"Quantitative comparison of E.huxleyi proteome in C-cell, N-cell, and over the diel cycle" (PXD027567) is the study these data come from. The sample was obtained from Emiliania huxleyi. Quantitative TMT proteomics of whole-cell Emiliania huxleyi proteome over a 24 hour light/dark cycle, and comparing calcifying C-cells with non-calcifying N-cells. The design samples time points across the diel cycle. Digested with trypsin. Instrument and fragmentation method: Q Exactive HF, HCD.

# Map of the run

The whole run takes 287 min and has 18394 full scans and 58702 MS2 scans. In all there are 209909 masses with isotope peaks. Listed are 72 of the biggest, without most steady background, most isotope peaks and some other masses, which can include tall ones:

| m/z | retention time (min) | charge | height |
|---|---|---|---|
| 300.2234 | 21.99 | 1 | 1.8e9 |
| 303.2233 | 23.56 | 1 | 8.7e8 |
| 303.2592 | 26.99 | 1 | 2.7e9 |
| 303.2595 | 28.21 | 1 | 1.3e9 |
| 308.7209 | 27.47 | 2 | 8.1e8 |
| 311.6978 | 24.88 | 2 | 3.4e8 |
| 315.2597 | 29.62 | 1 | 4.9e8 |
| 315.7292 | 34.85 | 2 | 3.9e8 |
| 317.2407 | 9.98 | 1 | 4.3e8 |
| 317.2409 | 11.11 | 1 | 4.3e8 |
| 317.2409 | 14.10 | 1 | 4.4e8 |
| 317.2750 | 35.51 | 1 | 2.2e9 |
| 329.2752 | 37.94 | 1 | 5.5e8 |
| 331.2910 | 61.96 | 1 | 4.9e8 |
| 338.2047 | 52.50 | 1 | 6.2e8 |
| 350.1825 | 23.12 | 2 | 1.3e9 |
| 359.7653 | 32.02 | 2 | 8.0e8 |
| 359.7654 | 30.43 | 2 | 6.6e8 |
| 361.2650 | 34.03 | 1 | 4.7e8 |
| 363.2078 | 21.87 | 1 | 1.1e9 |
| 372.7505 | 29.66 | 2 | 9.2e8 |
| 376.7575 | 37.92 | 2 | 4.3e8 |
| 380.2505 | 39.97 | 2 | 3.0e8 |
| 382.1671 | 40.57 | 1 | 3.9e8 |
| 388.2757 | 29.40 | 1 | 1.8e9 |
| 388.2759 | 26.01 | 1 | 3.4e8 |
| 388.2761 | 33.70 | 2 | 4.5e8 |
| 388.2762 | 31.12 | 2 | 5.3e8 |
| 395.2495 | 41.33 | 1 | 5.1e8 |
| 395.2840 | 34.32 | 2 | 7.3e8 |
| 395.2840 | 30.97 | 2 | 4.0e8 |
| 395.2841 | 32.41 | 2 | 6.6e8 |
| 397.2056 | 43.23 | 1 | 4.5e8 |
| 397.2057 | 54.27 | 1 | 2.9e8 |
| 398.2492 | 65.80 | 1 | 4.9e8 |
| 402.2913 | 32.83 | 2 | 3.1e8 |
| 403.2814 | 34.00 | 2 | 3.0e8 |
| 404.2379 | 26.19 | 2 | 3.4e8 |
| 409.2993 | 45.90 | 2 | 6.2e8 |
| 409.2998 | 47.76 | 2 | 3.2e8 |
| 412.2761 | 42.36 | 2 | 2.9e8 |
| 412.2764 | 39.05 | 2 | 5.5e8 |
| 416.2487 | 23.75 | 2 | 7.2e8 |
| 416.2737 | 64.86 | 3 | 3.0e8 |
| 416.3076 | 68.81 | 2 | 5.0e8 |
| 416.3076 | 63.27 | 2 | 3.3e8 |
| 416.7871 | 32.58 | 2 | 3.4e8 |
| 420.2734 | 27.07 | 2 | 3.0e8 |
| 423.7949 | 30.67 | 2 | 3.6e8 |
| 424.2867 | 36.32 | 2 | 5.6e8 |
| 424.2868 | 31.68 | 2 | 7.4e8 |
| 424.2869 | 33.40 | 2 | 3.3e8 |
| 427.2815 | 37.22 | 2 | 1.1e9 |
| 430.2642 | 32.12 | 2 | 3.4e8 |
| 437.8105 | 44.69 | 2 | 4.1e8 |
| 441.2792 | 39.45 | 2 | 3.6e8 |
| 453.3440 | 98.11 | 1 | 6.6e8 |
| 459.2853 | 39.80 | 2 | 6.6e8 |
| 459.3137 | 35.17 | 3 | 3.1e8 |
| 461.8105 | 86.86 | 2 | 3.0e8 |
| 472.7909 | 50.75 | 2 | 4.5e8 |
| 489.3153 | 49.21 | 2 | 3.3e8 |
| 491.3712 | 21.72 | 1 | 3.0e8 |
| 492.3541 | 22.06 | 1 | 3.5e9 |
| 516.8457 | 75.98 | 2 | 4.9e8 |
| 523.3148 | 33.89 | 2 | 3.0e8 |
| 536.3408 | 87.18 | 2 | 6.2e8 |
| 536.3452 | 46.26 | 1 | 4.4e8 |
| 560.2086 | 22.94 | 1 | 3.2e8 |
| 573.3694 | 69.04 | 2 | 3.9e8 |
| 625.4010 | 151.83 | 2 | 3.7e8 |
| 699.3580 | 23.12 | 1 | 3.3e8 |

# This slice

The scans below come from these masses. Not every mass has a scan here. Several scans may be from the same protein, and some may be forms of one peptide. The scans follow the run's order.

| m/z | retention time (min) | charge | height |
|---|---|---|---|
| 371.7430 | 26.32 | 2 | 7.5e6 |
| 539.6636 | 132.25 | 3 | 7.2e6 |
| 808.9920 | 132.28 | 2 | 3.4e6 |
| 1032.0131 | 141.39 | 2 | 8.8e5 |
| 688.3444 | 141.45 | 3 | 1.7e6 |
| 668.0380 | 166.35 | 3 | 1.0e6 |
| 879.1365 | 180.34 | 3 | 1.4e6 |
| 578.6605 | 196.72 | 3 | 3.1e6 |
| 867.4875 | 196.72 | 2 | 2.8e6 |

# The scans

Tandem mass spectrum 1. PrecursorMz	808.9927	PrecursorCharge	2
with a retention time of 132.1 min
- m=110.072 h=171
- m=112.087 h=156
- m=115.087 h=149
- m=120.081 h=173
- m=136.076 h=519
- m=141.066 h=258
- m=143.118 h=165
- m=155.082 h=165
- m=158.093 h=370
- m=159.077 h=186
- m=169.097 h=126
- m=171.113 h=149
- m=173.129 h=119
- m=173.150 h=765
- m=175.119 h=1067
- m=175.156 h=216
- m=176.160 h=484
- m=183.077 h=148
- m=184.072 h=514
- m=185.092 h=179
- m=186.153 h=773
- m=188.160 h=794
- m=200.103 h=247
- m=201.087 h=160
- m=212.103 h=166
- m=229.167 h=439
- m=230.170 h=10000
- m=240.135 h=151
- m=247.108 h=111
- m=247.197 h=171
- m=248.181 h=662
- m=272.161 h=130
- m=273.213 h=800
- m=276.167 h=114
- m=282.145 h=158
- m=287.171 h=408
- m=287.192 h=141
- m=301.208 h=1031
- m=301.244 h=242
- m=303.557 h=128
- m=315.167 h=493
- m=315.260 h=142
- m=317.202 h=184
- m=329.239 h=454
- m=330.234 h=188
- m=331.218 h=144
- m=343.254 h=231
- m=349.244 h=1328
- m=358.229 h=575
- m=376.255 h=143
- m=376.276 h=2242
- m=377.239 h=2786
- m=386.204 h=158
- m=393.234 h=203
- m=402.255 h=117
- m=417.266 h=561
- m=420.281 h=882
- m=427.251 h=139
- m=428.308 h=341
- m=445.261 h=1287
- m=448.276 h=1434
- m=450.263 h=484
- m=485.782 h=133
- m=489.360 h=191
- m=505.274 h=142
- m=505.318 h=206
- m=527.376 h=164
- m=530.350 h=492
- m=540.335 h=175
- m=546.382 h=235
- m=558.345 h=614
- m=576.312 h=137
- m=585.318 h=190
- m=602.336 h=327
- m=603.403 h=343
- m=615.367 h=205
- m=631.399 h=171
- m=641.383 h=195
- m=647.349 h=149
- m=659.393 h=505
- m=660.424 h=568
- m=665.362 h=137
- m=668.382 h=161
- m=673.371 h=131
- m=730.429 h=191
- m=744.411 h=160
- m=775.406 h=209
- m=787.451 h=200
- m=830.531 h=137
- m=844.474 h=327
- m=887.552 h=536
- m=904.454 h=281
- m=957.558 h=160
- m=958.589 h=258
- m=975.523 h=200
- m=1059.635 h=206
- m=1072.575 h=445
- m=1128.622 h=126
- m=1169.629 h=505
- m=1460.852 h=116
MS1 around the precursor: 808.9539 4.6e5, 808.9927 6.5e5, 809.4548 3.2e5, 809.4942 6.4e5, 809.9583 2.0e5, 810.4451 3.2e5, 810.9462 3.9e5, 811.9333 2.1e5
Fragment assignments: y1 +K[TMT6plex] (376.276), y2 +L (489.360), y3 +G (546.382), y4 +G (603.403), y5 +G (660.424), y7 +GL (830.531), y8 +G (887.552), y9 +A (958.589), y10 +T (1059.635), b1 +[TMT6plex]-A (301.208), b2 +G (358.229), b3 +S (445.261), b4 +L (558.345), b5 +T (659.393), b6 +A (730.429), b7 +G (787.451), b8 +G (844.474), b9 +L (957.558), b12 +GGG (1128.622), b3-H2O (427.251), b4-H2O (540.335), b5-H2O (641.383), a1 (273.213), a2 (330.234), a3 (417.266), a4 (530.350), a5 (631.399), intact tag (230.170)
Top hit: [TMT6plex]-AGSLTAGGLGGGLK[TMT6plex]
Confidence: near certain
Protein: NAD(P)-binding domain-containing protein (EMIHUDRAFT_433662, R1DSY9)
Apparently also in the isolation window: [TMT6plex]-FAPPSLGAAAATSAR [z=2] - y1 (175.119), b2 (448.276), y5 (505.274), y6 (576.312), y7 (647.349), y9 (775.406), y11 (975.523), y12 (1072.575), y13 (1169.629)

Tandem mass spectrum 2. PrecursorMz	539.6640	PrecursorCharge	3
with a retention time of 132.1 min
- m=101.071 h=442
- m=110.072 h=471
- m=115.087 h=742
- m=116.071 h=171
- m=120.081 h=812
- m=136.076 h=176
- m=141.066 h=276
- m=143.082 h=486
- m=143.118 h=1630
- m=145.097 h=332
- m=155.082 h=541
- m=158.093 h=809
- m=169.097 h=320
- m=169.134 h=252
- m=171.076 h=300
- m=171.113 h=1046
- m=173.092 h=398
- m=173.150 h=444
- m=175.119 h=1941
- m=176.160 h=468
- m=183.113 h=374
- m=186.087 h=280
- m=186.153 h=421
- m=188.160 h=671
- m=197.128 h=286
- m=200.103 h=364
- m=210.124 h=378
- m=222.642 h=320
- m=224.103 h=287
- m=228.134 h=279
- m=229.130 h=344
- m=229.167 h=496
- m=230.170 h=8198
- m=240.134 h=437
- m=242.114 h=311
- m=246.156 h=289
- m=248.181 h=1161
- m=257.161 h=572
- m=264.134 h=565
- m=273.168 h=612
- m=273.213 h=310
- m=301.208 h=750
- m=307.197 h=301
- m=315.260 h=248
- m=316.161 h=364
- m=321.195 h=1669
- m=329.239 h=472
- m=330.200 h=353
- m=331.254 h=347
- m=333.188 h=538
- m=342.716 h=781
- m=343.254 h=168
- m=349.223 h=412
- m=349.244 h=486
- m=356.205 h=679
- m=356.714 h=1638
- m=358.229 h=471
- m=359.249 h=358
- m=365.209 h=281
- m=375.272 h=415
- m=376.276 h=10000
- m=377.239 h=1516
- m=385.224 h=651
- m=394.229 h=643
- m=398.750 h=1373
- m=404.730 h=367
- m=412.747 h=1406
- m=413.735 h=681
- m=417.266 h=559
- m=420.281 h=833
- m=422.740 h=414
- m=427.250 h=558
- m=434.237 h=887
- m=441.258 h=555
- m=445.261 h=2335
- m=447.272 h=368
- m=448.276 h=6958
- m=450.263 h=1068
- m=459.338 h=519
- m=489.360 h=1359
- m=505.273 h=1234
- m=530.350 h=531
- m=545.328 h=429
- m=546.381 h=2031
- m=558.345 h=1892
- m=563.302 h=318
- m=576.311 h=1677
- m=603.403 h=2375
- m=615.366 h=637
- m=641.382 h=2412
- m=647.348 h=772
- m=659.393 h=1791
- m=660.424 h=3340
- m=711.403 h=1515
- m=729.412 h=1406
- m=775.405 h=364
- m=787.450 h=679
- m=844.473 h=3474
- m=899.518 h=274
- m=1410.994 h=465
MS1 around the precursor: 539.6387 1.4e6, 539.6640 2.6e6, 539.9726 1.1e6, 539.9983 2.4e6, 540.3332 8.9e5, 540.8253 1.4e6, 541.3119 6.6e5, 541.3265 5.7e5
The same neutral mass as scan 1, at another charge and at about the same time. The peaks in common include scan 1's b5, b7, b8, y1, y2, y3, y4 and y5.
Fragment assignments: y1 +K[TMT6plex] (376.276), y2 +L (489.360), y3 +G (546.381), y4 +G (603.403), y5 +G (660.424), b1 +[TMT6plex]-A (301.208), b2 +G (358.229), b3 +S (445.261), b4 +L (558.345), b5 +T (659.393), b7 +AG (787.450), b8 +G (844.473), y1-NH3 (359.249), b3-H2O (427.250), b5-H2O (641.382), a1 (273.213), a3 (417.266), a4 (530.350), int AGG (186.087), int GGL (228.134), intact tag (230.170)
Top hit: [TMT6plex]-AGSLTAGGLGGGLK[TMT6plex]
Confidence: near certain
Protein: NAD(P)-binding domain-containing protein (EMIHUDRAFT_433662, R1DSY9)
Apparently also in the isolation window: [TMT6plex]-FAPPSLGAAAATSAR [z=3] - y1 (175.119), y2 (246.156), y3 (333.188), y4 (434.237), b2 (448.276), y5 (505.273), b3 (545.328), y6 (576.311), y7 (647.348), b5 (729.412), y9 (775.405), b7 (899.518)

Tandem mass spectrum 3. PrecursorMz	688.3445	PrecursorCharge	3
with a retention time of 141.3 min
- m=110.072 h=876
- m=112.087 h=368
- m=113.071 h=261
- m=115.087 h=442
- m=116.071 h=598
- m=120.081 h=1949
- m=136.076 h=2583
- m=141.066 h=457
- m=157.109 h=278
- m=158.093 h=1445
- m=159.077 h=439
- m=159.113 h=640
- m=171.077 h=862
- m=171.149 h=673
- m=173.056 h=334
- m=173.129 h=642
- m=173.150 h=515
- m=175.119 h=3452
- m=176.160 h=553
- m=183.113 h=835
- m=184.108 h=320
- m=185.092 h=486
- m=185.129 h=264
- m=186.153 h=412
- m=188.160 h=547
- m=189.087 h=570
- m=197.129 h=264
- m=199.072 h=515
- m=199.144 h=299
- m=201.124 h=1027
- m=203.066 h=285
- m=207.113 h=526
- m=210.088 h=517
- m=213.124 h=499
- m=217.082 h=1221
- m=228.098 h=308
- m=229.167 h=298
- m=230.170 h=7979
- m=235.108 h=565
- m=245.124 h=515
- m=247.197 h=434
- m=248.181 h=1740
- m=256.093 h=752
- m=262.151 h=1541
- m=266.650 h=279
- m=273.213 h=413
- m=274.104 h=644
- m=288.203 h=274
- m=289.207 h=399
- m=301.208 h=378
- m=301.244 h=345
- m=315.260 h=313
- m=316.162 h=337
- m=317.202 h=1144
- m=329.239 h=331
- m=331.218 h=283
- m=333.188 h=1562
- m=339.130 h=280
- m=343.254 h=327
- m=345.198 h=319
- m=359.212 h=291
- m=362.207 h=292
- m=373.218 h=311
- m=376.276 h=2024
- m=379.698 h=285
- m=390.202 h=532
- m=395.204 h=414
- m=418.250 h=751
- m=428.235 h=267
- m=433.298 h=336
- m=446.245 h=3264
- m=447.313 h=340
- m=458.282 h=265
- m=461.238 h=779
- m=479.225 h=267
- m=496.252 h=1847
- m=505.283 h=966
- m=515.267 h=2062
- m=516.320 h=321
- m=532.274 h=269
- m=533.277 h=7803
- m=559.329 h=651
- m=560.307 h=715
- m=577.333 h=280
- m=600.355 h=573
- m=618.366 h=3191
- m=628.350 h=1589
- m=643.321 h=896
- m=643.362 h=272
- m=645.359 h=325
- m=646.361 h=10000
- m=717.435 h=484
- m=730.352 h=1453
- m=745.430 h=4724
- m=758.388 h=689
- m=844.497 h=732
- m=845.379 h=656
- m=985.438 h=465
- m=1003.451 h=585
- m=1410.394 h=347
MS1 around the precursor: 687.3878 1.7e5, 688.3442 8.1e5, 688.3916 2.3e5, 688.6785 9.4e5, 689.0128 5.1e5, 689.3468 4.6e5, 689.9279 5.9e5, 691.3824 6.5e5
Fragment assignments: y1 +R (175.119), y2 +S (262.151), y3 +A (333.188), y4 +Y (496.252), y5 +F (643.321), y6 +S (730.352), y7 +D (845.379), y9 +GT (1003.451), b1 +[TMT6plex]-S (317.202), b2 +E (446.245), b3 +S (533.277), b4 +I (646.361), b5 +V (745.430), b6 +V (844.497), y1-H2O (157.109), y1-NH3 (158.093), y2-NH3 (245.124), y3-NH3 (316.162), y4-NH3 (479.225), y9-H2O (985.438), b2-H2O (428.235), b3-H2O (515.267), b4-H2O (628.350), a1 (289.207), a2 (418.250), a3 (505.283), a4 (618.366), a5 (717.435), int GT-H2O (141.066), int GT (159.077), int VV-CO (171.149), int DG (173.056), int SI-CO (173.129), int SI-H2O (183.113), int ES-CO (189.087), int ES-H2O (199.072), int VV (199.144), int SI (201.124), int DS (203.066), int SF-CO (207.113), int ES (217.082), int SF (235.108), int TDG-H2O (256.093), int TDG (274.104), immonium R-NH3 (112.087), immonium F (120.081), immonium Y (136.076), intact tag (230.170)
Top hit: [TMT6plex]-SESIVVTDGTDSFYASR
Confidence: near certain
Protein: NAD(P)-binding domain-containing protein (EMIHUDRAFT_433662, R1DSY9)

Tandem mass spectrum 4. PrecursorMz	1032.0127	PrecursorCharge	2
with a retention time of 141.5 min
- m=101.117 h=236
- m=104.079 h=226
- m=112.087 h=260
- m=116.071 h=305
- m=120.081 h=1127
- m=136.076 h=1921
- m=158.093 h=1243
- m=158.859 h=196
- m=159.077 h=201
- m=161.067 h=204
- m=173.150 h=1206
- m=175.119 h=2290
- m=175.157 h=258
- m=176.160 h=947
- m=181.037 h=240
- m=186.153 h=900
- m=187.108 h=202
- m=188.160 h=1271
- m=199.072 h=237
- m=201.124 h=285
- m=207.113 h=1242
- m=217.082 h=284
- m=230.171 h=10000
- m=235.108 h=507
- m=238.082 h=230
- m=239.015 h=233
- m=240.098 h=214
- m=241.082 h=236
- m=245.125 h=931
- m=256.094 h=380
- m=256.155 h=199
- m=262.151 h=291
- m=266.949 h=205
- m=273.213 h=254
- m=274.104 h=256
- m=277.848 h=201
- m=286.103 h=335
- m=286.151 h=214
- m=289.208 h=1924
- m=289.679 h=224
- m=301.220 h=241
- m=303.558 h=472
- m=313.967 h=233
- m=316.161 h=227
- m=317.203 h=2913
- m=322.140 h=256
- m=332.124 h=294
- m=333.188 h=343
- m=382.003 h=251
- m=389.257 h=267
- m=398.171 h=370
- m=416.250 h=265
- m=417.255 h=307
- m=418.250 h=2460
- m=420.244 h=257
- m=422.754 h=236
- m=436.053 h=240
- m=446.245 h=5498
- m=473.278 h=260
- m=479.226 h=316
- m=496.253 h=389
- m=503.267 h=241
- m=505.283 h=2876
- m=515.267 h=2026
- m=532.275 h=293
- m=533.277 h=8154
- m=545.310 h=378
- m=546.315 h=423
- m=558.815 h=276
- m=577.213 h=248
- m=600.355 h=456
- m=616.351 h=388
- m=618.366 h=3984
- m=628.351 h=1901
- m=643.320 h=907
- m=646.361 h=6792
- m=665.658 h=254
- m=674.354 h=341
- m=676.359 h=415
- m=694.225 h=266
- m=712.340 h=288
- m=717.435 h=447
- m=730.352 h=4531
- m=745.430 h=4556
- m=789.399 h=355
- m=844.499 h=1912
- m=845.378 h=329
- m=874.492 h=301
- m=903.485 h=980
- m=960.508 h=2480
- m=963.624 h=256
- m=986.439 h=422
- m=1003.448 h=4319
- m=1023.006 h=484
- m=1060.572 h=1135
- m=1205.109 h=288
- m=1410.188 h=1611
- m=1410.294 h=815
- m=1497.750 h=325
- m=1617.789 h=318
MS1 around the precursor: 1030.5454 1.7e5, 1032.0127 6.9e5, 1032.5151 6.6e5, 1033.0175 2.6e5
Same neutral mass as scan 3, in a different charge state and at about the same time. The peaks in common include that scan's y1, y2, y3, y4, y5, y6, y7 and y9.
Fragment assignments: y1 +R (175.119), y2 +S (262.151), y3 +A (333.188), y4 +Y (496.253), y5 +F (643.320), y6 +S (730.352), y7 +D (845.378), y9 +GT (1003.448), y15 (1617.789), b1 +[TMT6plex]-S (317.203), b2 +E (446.245), b3 +S (533.277), b4 +I (646.361), b5 +V (745.430), b6 +V (844.499), b8 +TD (1060.572), y1-NH3 (158.093), y2-NH3 (245.125), y3-NH3 (316.161), y4-NH3 (479.226), y6-H2O (712.340), b3-H2O (515.267), b4-H2O (628.351), a1 (289.208), a2 (418.250), a3 (505.283), a4 (618.366), a5 (717.435), precursor-H2O²⁺ (1023.006), int GT (159.077), int ES-H2O (199.072), int SI (201.124), int SF-CO (207.113), int ES (217.082), int SF (235.108), int TDG-H2O (256.094), int TDG (274.104), int YAS (322.140), int SFY (398.171), immonium R-NH3 (112.087), immonium F (120.081), immonium Y (136.076), intact tag (230.171)
Top hit: [TMT6plex]-SESIVVTDGTDSFYASR
Confidence: near certain
Protein: NAD(P)-binding domain-containing protein (EMIHUDRAFT_433662, R1DSY9)

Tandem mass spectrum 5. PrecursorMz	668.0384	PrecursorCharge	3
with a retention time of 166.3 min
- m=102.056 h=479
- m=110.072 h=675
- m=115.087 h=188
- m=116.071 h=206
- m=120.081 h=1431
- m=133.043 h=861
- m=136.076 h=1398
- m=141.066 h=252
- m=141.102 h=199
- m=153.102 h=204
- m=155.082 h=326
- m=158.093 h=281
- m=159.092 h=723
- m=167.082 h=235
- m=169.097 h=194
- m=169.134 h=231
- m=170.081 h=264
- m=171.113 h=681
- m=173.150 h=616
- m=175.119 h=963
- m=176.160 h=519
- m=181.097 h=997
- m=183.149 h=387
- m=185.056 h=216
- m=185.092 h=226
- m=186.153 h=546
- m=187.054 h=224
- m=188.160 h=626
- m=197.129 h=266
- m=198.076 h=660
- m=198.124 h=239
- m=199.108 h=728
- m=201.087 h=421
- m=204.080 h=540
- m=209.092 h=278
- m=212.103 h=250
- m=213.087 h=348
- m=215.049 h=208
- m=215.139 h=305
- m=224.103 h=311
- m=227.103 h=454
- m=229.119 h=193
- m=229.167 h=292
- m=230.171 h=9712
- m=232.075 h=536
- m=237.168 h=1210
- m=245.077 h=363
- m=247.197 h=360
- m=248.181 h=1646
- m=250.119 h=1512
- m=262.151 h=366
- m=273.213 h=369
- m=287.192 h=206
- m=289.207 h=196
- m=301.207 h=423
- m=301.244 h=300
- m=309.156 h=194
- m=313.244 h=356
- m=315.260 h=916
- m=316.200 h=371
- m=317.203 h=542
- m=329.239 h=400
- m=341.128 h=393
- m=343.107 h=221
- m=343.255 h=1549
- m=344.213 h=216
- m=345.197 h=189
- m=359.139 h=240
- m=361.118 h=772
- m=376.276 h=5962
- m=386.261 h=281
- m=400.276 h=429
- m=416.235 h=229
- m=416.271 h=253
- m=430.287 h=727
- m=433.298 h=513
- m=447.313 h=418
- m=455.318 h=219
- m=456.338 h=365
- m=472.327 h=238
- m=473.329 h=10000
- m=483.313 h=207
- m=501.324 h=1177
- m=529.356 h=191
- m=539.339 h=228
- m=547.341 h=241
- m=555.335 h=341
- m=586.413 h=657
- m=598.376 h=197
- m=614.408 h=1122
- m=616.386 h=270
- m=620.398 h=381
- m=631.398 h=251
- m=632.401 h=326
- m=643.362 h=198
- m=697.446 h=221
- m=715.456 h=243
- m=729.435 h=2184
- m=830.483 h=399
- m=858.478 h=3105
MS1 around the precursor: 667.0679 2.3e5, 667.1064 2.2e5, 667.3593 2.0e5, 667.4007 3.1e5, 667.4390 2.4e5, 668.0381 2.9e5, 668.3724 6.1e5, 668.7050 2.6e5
Fragment assignments: y1 +K[TMT6plex] (376.276), y2 +P (473.329), y2²⁺ (237.168), y3 +L (586.413), y4 +E (715.456), b1 +[TMT6plex]-L (343.255), b2 +S (430.287), b3 +A (501.324), b4 +L (614.408), b5 +D (729.435), b6 +E (858.478), y2-H2O (455.318), y4-H2O (697.446), b3-H2O (483.313), a1 (315.260), a6 (830.483), int PTC[Carbamidomethyl]-H2O (341.128), int C[Carbamidomethyl]AE-H2O (343.107), int PTC[Carbamidomethyl] (359.139), int C[Carbamidomethyl]AE (361.118), immonium E (102.056), immonium C(cam) (133.043), intact tag (230.171)
Top hit: [TMT6plex]-LSALDEPTC[Carbamidomethyl]AELPK[TMT6plex]
Confidence: near certain
Protein: NAD(P)-binding domain-containing protein (EMIHUDRAFT_433662, R1DSY9)

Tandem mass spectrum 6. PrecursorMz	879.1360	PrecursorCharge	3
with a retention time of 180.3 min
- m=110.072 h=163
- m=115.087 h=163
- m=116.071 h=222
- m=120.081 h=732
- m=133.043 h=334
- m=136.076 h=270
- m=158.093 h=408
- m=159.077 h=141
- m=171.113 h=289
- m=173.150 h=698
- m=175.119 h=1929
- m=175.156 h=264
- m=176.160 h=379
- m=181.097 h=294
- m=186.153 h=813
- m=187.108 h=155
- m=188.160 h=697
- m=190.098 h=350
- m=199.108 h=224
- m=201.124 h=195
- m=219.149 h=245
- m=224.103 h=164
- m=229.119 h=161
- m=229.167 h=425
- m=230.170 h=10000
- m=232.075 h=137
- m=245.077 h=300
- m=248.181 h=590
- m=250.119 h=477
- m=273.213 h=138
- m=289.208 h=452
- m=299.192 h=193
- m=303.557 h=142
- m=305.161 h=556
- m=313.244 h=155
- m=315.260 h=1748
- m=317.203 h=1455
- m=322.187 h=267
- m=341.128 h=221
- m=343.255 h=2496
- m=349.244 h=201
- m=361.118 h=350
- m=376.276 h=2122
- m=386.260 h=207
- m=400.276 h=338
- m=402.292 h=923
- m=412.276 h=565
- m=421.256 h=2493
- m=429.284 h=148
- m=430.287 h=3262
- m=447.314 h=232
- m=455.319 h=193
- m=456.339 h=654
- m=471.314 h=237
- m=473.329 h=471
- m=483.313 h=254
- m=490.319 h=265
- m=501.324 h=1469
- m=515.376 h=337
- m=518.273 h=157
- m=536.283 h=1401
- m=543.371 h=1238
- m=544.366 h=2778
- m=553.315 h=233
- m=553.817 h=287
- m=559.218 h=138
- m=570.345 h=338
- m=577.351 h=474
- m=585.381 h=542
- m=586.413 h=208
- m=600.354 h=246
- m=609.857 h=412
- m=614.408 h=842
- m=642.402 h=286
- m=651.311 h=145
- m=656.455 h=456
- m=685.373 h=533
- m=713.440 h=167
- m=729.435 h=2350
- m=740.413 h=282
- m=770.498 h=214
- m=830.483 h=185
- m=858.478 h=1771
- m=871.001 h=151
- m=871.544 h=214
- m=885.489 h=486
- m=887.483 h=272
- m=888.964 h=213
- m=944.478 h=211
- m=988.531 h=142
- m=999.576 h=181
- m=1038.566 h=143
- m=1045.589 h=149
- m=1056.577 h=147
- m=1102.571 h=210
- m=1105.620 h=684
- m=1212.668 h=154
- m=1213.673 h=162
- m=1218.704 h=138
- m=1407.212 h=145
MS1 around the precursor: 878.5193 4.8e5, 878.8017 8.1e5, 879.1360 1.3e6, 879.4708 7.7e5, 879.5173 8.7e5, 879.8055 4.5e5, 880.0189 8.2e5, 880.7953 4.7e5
Fragment assignments: y1 +R (175.119), y2 +F (322.187), y3 +V (421.256), y4 +D (536.283), y5 +D (651.311), y7 +PK[TMT6plex] (1105.620), y7²⁺ (553.315), y8 +L (1218.704), y8²⁺ (609.857), y13²⁺ (888.964), b1 +[TMT6plex]-L (343.255), b2 +S (430.287), b3 +A (501.324), b4 +L (614.408), b5 +D (729.435), b6 +E (858.478), b8 +PT (1056.577), y1-NH3 (158.093), y2-NH3 (305.161), y4-H2O (518.273), y14-H2O²⁺ (944.478), b2-H2O (412.276), b3-H2O (483.313), b8-H2O (1038.566), a1 (315.260), a2 (402.292), a3 (473.329), a4 (586.413), a6 (830.483), int SA (159.077), int PT-CO (171.113), int PT-H2O (181.097), int PT (199.108), int LD-CO (201.124), int LD (229.119), int C[Carbamidomethyl]A (232.075), int DE (245.077), int C[Carbamidomethyl]AE (361.118), int PK[TMT6plex] (455.319), int PTC[Carbamidomethyl]AE (559.218), int PK[TMT6plex]D (570.345), int PK[TMT6plex]DD (685.373), immonium F (120.081), immonium C(cam) (133.043), intact tag (230.170), y7²⁺ isotope (553.817)
Top hit: [TMT6plex]-LSALDEPTC[Carbamidomethyl]AELPK[TMT6plex]DDVFR selected as M+1
Confidence: near certain
Protein: NAD(P)-binding domain-containing protein (EMIHUDRAFT_433662, R1DSY9)

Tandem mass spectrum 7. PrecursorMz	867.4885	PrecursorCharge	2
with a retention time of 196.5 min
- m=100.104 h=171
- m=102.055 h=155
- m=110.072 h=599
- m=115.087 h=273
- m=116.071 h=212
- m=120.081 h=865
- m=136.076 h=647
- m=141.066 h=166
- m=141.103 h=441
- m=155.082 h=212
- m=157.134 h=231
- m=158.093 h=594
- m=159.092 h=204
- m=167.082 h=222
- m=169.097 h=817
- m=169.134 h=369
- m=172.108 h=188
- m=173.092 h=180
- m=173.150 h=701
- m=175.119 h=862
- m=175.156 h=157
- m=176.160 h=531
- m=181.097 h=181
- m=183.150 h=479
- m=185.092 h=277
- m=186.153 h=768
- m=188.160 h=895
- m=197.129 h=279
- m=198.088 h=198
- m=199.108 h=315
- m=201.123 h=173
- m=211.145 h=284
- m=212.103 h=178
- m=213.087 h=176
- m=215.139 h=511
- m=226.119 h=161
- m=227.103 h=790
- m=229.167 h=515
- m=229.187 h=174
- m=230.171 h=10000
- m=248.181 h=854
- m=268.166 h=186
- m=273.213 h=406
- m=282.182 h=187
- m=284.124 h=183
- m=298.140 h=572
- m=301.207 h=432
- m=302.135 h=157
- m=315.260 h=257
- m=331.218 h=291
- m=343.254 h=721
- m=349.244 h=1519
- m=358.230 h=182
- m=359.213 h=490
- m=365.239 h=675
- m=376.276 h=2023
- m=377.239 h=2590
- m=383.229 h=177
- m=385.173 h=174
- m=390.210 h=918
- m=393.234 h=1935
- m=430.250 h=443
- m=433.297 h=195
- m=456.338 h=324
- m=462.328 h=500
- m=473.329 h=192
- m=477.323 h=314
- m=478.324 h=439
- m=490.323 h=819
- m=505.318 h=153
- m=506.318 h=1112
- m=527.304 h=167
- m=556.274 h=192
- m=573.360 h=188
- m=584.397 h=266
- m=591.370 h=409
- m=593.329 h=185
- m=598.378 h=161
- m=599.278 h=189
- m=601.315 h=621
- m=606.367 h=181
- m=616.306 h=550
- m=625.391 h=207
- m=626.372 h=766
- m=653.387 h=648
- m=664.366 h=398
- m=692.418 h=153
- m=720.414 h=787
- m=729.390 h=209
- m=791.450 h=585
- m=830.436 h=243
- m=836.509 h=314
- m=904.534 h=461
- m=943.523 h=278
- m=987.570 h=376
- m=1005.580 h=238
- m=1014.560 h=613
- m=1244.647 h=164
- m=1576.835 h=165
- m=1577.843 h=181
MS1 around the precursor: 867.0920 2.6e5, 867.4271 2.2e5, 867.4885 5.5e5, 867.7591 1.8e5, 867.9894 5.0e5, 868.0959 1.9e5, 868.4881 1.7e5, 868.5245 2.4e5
Fragment assignments: y1 +R (175.119), y4 +ASG (390.210), y6 +PE (616.306), y7 +L (729.390), y8 +T (830.436), y9 +L (943.523), y10 +A (1014.560), y12 +TE (1244.647), b1 +[TMT6plex]-F (377.239), b2 +I (490.323), b3 +T (591.370), b4 +E (720.414), b5 +A (791.450), b6 +L (904.534), b7 +T (1005.580), y1-NH3 (158.093), y6-NH3 (599.278), b3-H2O (573.360), b7-H2O (987.570), a1 (349.244), a2 (462.328), a4 (692.418), int TEA-H2O (284.124), int PEA (298.140), int TEA (302.135), int PEAS (385.173), immonium E (102.055), immonium F (120.081), intact tag (230.171)
Top hit: [TMT6plex]-FITEALTLPEASGR
Confidence: near certain
Protein: NAD(P)-binding domain-containing protein (EMIHUDRAFT_433662, R1DSY9)

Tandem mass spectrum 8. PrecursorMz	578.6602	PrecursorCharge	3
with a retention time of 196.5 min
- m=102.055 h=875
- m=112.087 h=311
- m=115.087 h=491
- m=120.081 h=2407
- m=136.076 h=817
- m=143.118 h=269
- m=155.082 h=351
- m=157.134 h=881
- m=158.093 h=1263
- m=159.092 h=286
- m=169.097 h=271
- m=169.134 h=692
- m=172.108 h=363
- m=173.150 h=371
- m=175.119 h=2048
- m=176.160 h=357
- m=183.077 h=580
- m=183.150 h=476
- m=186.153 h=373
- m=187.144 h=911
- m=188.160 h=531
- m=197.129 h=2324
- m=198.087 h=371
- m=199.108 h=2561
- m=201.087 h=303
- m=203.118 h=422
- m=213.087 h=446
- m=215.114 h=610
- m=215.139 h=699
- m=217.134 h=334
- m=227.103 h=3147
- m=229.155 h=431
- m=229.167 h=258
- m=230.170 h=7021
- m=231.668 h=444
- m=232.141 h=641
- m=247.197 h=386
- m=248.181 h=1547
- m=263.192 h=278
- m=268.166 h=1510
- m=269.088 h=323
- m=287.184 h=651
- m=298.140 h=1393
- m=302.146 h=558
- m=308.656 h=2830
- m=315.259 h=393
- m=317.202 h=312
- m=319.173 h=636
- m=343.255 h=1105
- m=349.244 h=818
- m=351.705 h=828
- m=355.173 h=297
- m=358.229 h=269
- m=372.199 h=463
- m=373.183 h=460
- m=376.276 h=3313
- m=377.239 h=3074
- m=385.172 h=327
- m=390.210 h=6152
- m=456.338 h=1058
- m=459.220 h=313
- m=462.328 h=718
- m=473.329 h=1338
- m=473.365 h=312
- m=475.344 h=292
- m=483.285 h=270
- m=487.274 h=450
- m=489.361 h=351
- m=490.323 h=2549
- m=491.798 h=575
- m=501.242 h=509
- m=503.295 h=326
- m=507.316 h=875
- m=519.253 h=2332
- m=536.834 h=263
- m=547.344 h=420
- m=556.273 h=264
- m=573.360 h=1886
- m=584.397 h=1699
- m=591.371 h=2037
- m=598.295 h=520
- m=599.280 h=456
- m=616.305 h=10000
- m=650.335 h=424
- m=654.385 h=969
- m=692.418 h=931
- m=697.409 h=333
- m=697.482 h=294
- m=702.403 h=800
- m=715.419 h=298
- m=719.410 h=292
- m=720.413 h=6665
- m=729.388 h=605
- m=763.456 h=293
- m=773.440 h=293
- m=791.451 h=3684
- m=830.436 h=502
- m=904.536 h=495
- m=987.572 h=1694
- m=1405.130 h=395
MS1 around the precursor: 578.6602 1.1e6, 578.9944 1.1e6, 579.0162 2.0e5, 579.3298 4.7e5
The same neutral mass as scan 7, in a different charge state and at about the same time. Shared peaks include scan 7's b4, b5, b6, y1, y4, y6, y7 and y8.
Fragment assignments: y1 +R (175.119), y2 +G (232.141), y3 +S (319.173), y4 +A (390.210), y5 +E (519.253), y6 +P (616.305), y6²⁺ (308.656), y7 +L (729.388), y8 +T (830.436), b1 +[TMT6plex]-F (377.239), b2 +I (490.323), b3 +T (591.371), b4 +E (720.413), b5 +A (791.451), b6 +L (904.536), y1-NH3 (158.093), y2-NH3 (215.114), y3-NH3 (302.146), y4-H2O (372.199), y4-NH3 (373.183), y5-H2O (501.242), y6-H2O (598.295), y6-NH3 (599.280), b3-H2O (573.360), b4-H2O (702.403), b5-H2O (773.440), b7-H2O (987.572), a1 (349.244), a2 (462.328), a4 (692.418), a5 (763.456), int EA-H2O (183.077), int IT-CO (187.144), int IT-H2O (197.129), int PE-CO (199.108), int EA (201.087), int IT (215.139), int PE (227.103), int PEA (298.140), int PEAS (385.172), immonium E (102.055), immonium R-NH3 (112.087), immonium F (120.081), intact tag (230.170)
Top hit: [TMT6plex]-FITEALTLPEASGR
Confidence: near certain
Protein: NAD(P)-binding domain-containing protein (EMIHUDRAFT_433662, R1DSY9)

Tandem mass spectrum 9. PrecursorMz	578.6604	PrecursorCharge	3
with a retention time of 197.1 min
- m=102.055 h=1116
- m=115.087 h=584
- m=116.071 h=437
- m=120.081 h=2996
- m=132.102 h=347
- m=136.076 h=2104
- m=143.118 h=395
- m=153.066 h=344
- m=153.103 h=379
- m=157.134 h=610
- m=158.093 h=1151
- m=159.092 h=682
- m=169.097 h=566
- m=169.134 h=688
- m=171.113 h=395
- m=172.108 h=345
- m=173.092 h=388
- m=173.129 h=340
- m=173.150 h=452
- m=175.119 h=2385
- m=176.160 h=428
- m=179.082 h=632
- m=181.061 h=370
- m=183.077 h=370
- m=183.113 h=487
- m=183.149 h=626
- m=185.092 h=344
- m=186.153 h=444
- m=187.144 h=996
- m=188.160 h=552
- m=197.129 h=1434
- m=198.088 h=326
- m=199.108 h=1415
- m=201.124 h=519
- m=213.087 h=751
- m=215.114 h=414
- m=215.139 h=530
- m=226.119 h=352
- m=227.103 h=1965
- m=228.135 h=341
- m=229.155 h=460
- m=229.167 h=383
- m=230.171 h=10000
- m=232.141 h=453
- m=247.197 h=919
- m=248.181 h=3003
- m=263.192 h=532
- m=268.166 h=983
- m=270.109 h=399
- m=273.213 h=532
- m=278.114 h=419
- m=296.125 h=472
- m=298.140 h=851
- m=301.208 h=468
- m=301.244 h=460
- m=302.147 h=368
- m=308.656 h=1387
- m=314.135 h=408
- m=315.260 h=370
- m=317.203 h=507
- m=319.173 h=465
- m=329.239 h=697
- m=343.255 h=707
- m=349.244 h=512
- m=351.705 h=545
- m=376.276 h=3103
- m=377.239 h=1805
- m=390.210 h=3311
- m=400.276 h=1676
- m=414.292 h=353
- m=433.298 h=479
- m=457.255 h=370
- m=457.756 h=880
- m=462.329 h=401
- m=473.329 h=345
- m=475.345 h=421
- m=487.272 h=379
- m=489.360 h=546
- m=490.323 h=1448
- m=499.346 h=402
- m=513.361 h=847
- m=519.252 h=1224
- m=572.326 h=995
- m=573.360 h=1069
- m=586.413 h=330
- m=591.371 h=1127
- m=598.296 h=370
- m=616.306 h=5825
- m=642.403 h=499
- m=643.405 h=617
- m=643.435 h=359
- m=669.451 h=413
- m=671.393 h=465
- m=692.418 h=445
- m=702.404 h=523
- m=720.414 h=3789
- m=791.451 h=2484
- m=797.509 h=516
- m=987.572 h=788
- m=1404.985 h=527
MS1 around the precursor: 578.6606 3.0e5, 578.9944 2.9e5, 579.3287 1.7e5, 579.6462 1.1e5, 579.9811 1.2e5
Same precursor as scan 8. The peaks in common include that scan's b5, y1, y2, y3, y4, y5, y6 and y6²⁺.
Fragment assignments: y1 +R (175.119), y2 +G (232.141), y3 +S (319.173), y4 +A (390.210), y5 +E (519.252), y6 +P (616.306), y6²⁺ (308.656), b1 +[TMT6plex]-F (377.239), b2 +I (490.323), b3 +T (591.371), b4 +E (720.414), b5 +A (791.451), y1-NH3 (158.093), y2-NH3 (215.114), y3-NH3 (302.147), y6-H2O (598.296), b3-H2O (573.360), b4-H2O (702.404), b7-H2O (987.572), a1 (349.244), a2 (462.329), a4 (692.418), int PEA (298.140), immonium E (102.055), immonium F (120.081), intact tag (230.171)
Top hit: [TMT6plex]-FITEALTLPEASGR
Confidence: near certain
Protein: NAD(P)-binding domain-containing protein (EMIHUDRAFT_433662, R1DSY9)

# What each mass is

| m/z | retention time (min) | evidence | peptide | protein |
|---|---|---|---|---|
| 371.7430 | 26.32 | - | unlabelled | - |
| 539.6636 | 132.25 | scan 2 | [TMT6plex]-AGSLTAGGLGGGLK[TMT6plex] | NAD(P)-binding domain-containing protein (R1DSY9) |
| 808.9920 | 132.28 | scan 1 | [TMT6plex]-AGSLTAGGLGGGLK[TMT6plex] | NAD(P)-binding domain-containing protein (R1DSY9) |
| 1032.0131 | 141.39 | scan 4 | [TMT6plex]-SESIVVTDGTDSFYASR | NAD(P)-binding domain-containing protein (R1DSY9) |
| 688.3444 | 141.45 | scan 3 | [TMT6plex]-SESIVVTDGTDSFYASR | NAD(P)-binding domain-containing protein (R1DSY9) |
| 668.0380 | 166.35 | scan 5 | [TMT6plex]-LSALDEPTC[Carbamidomethyl]AELPK[TMT6plex] | NAD(P)-binding domain-containing protein (R1DSY9) |
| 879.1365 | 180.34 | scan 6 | [TMT6plex]-LSALDEPTC[Carbamidomethyl]AELPK[TMT6plex]DDVFR selected as M+1 | NAD(P)-binding domain-containing protein (R1DSY9) |
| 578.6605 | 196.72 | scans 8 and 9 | [TMT6plex]-FITEALTLPEASGR | NAD(P)-binding domain-containing protein (R1DSY9) |
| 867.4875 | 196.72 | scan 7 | [TMT6plex]-FITEALTLPEASGR | NAD(P)-binding domain-containing protein (R1DSY9) |

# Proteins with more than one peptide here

- Scans 1, 2, 3, 4, 5, 6, 7, 8 and 9: 5 peptides of NAD(P)-binding domain-containing protein (EMIHUDRAFT_433662, R1DSY9). These scans cover residues 37-53 and 173-219 of its 382 residues.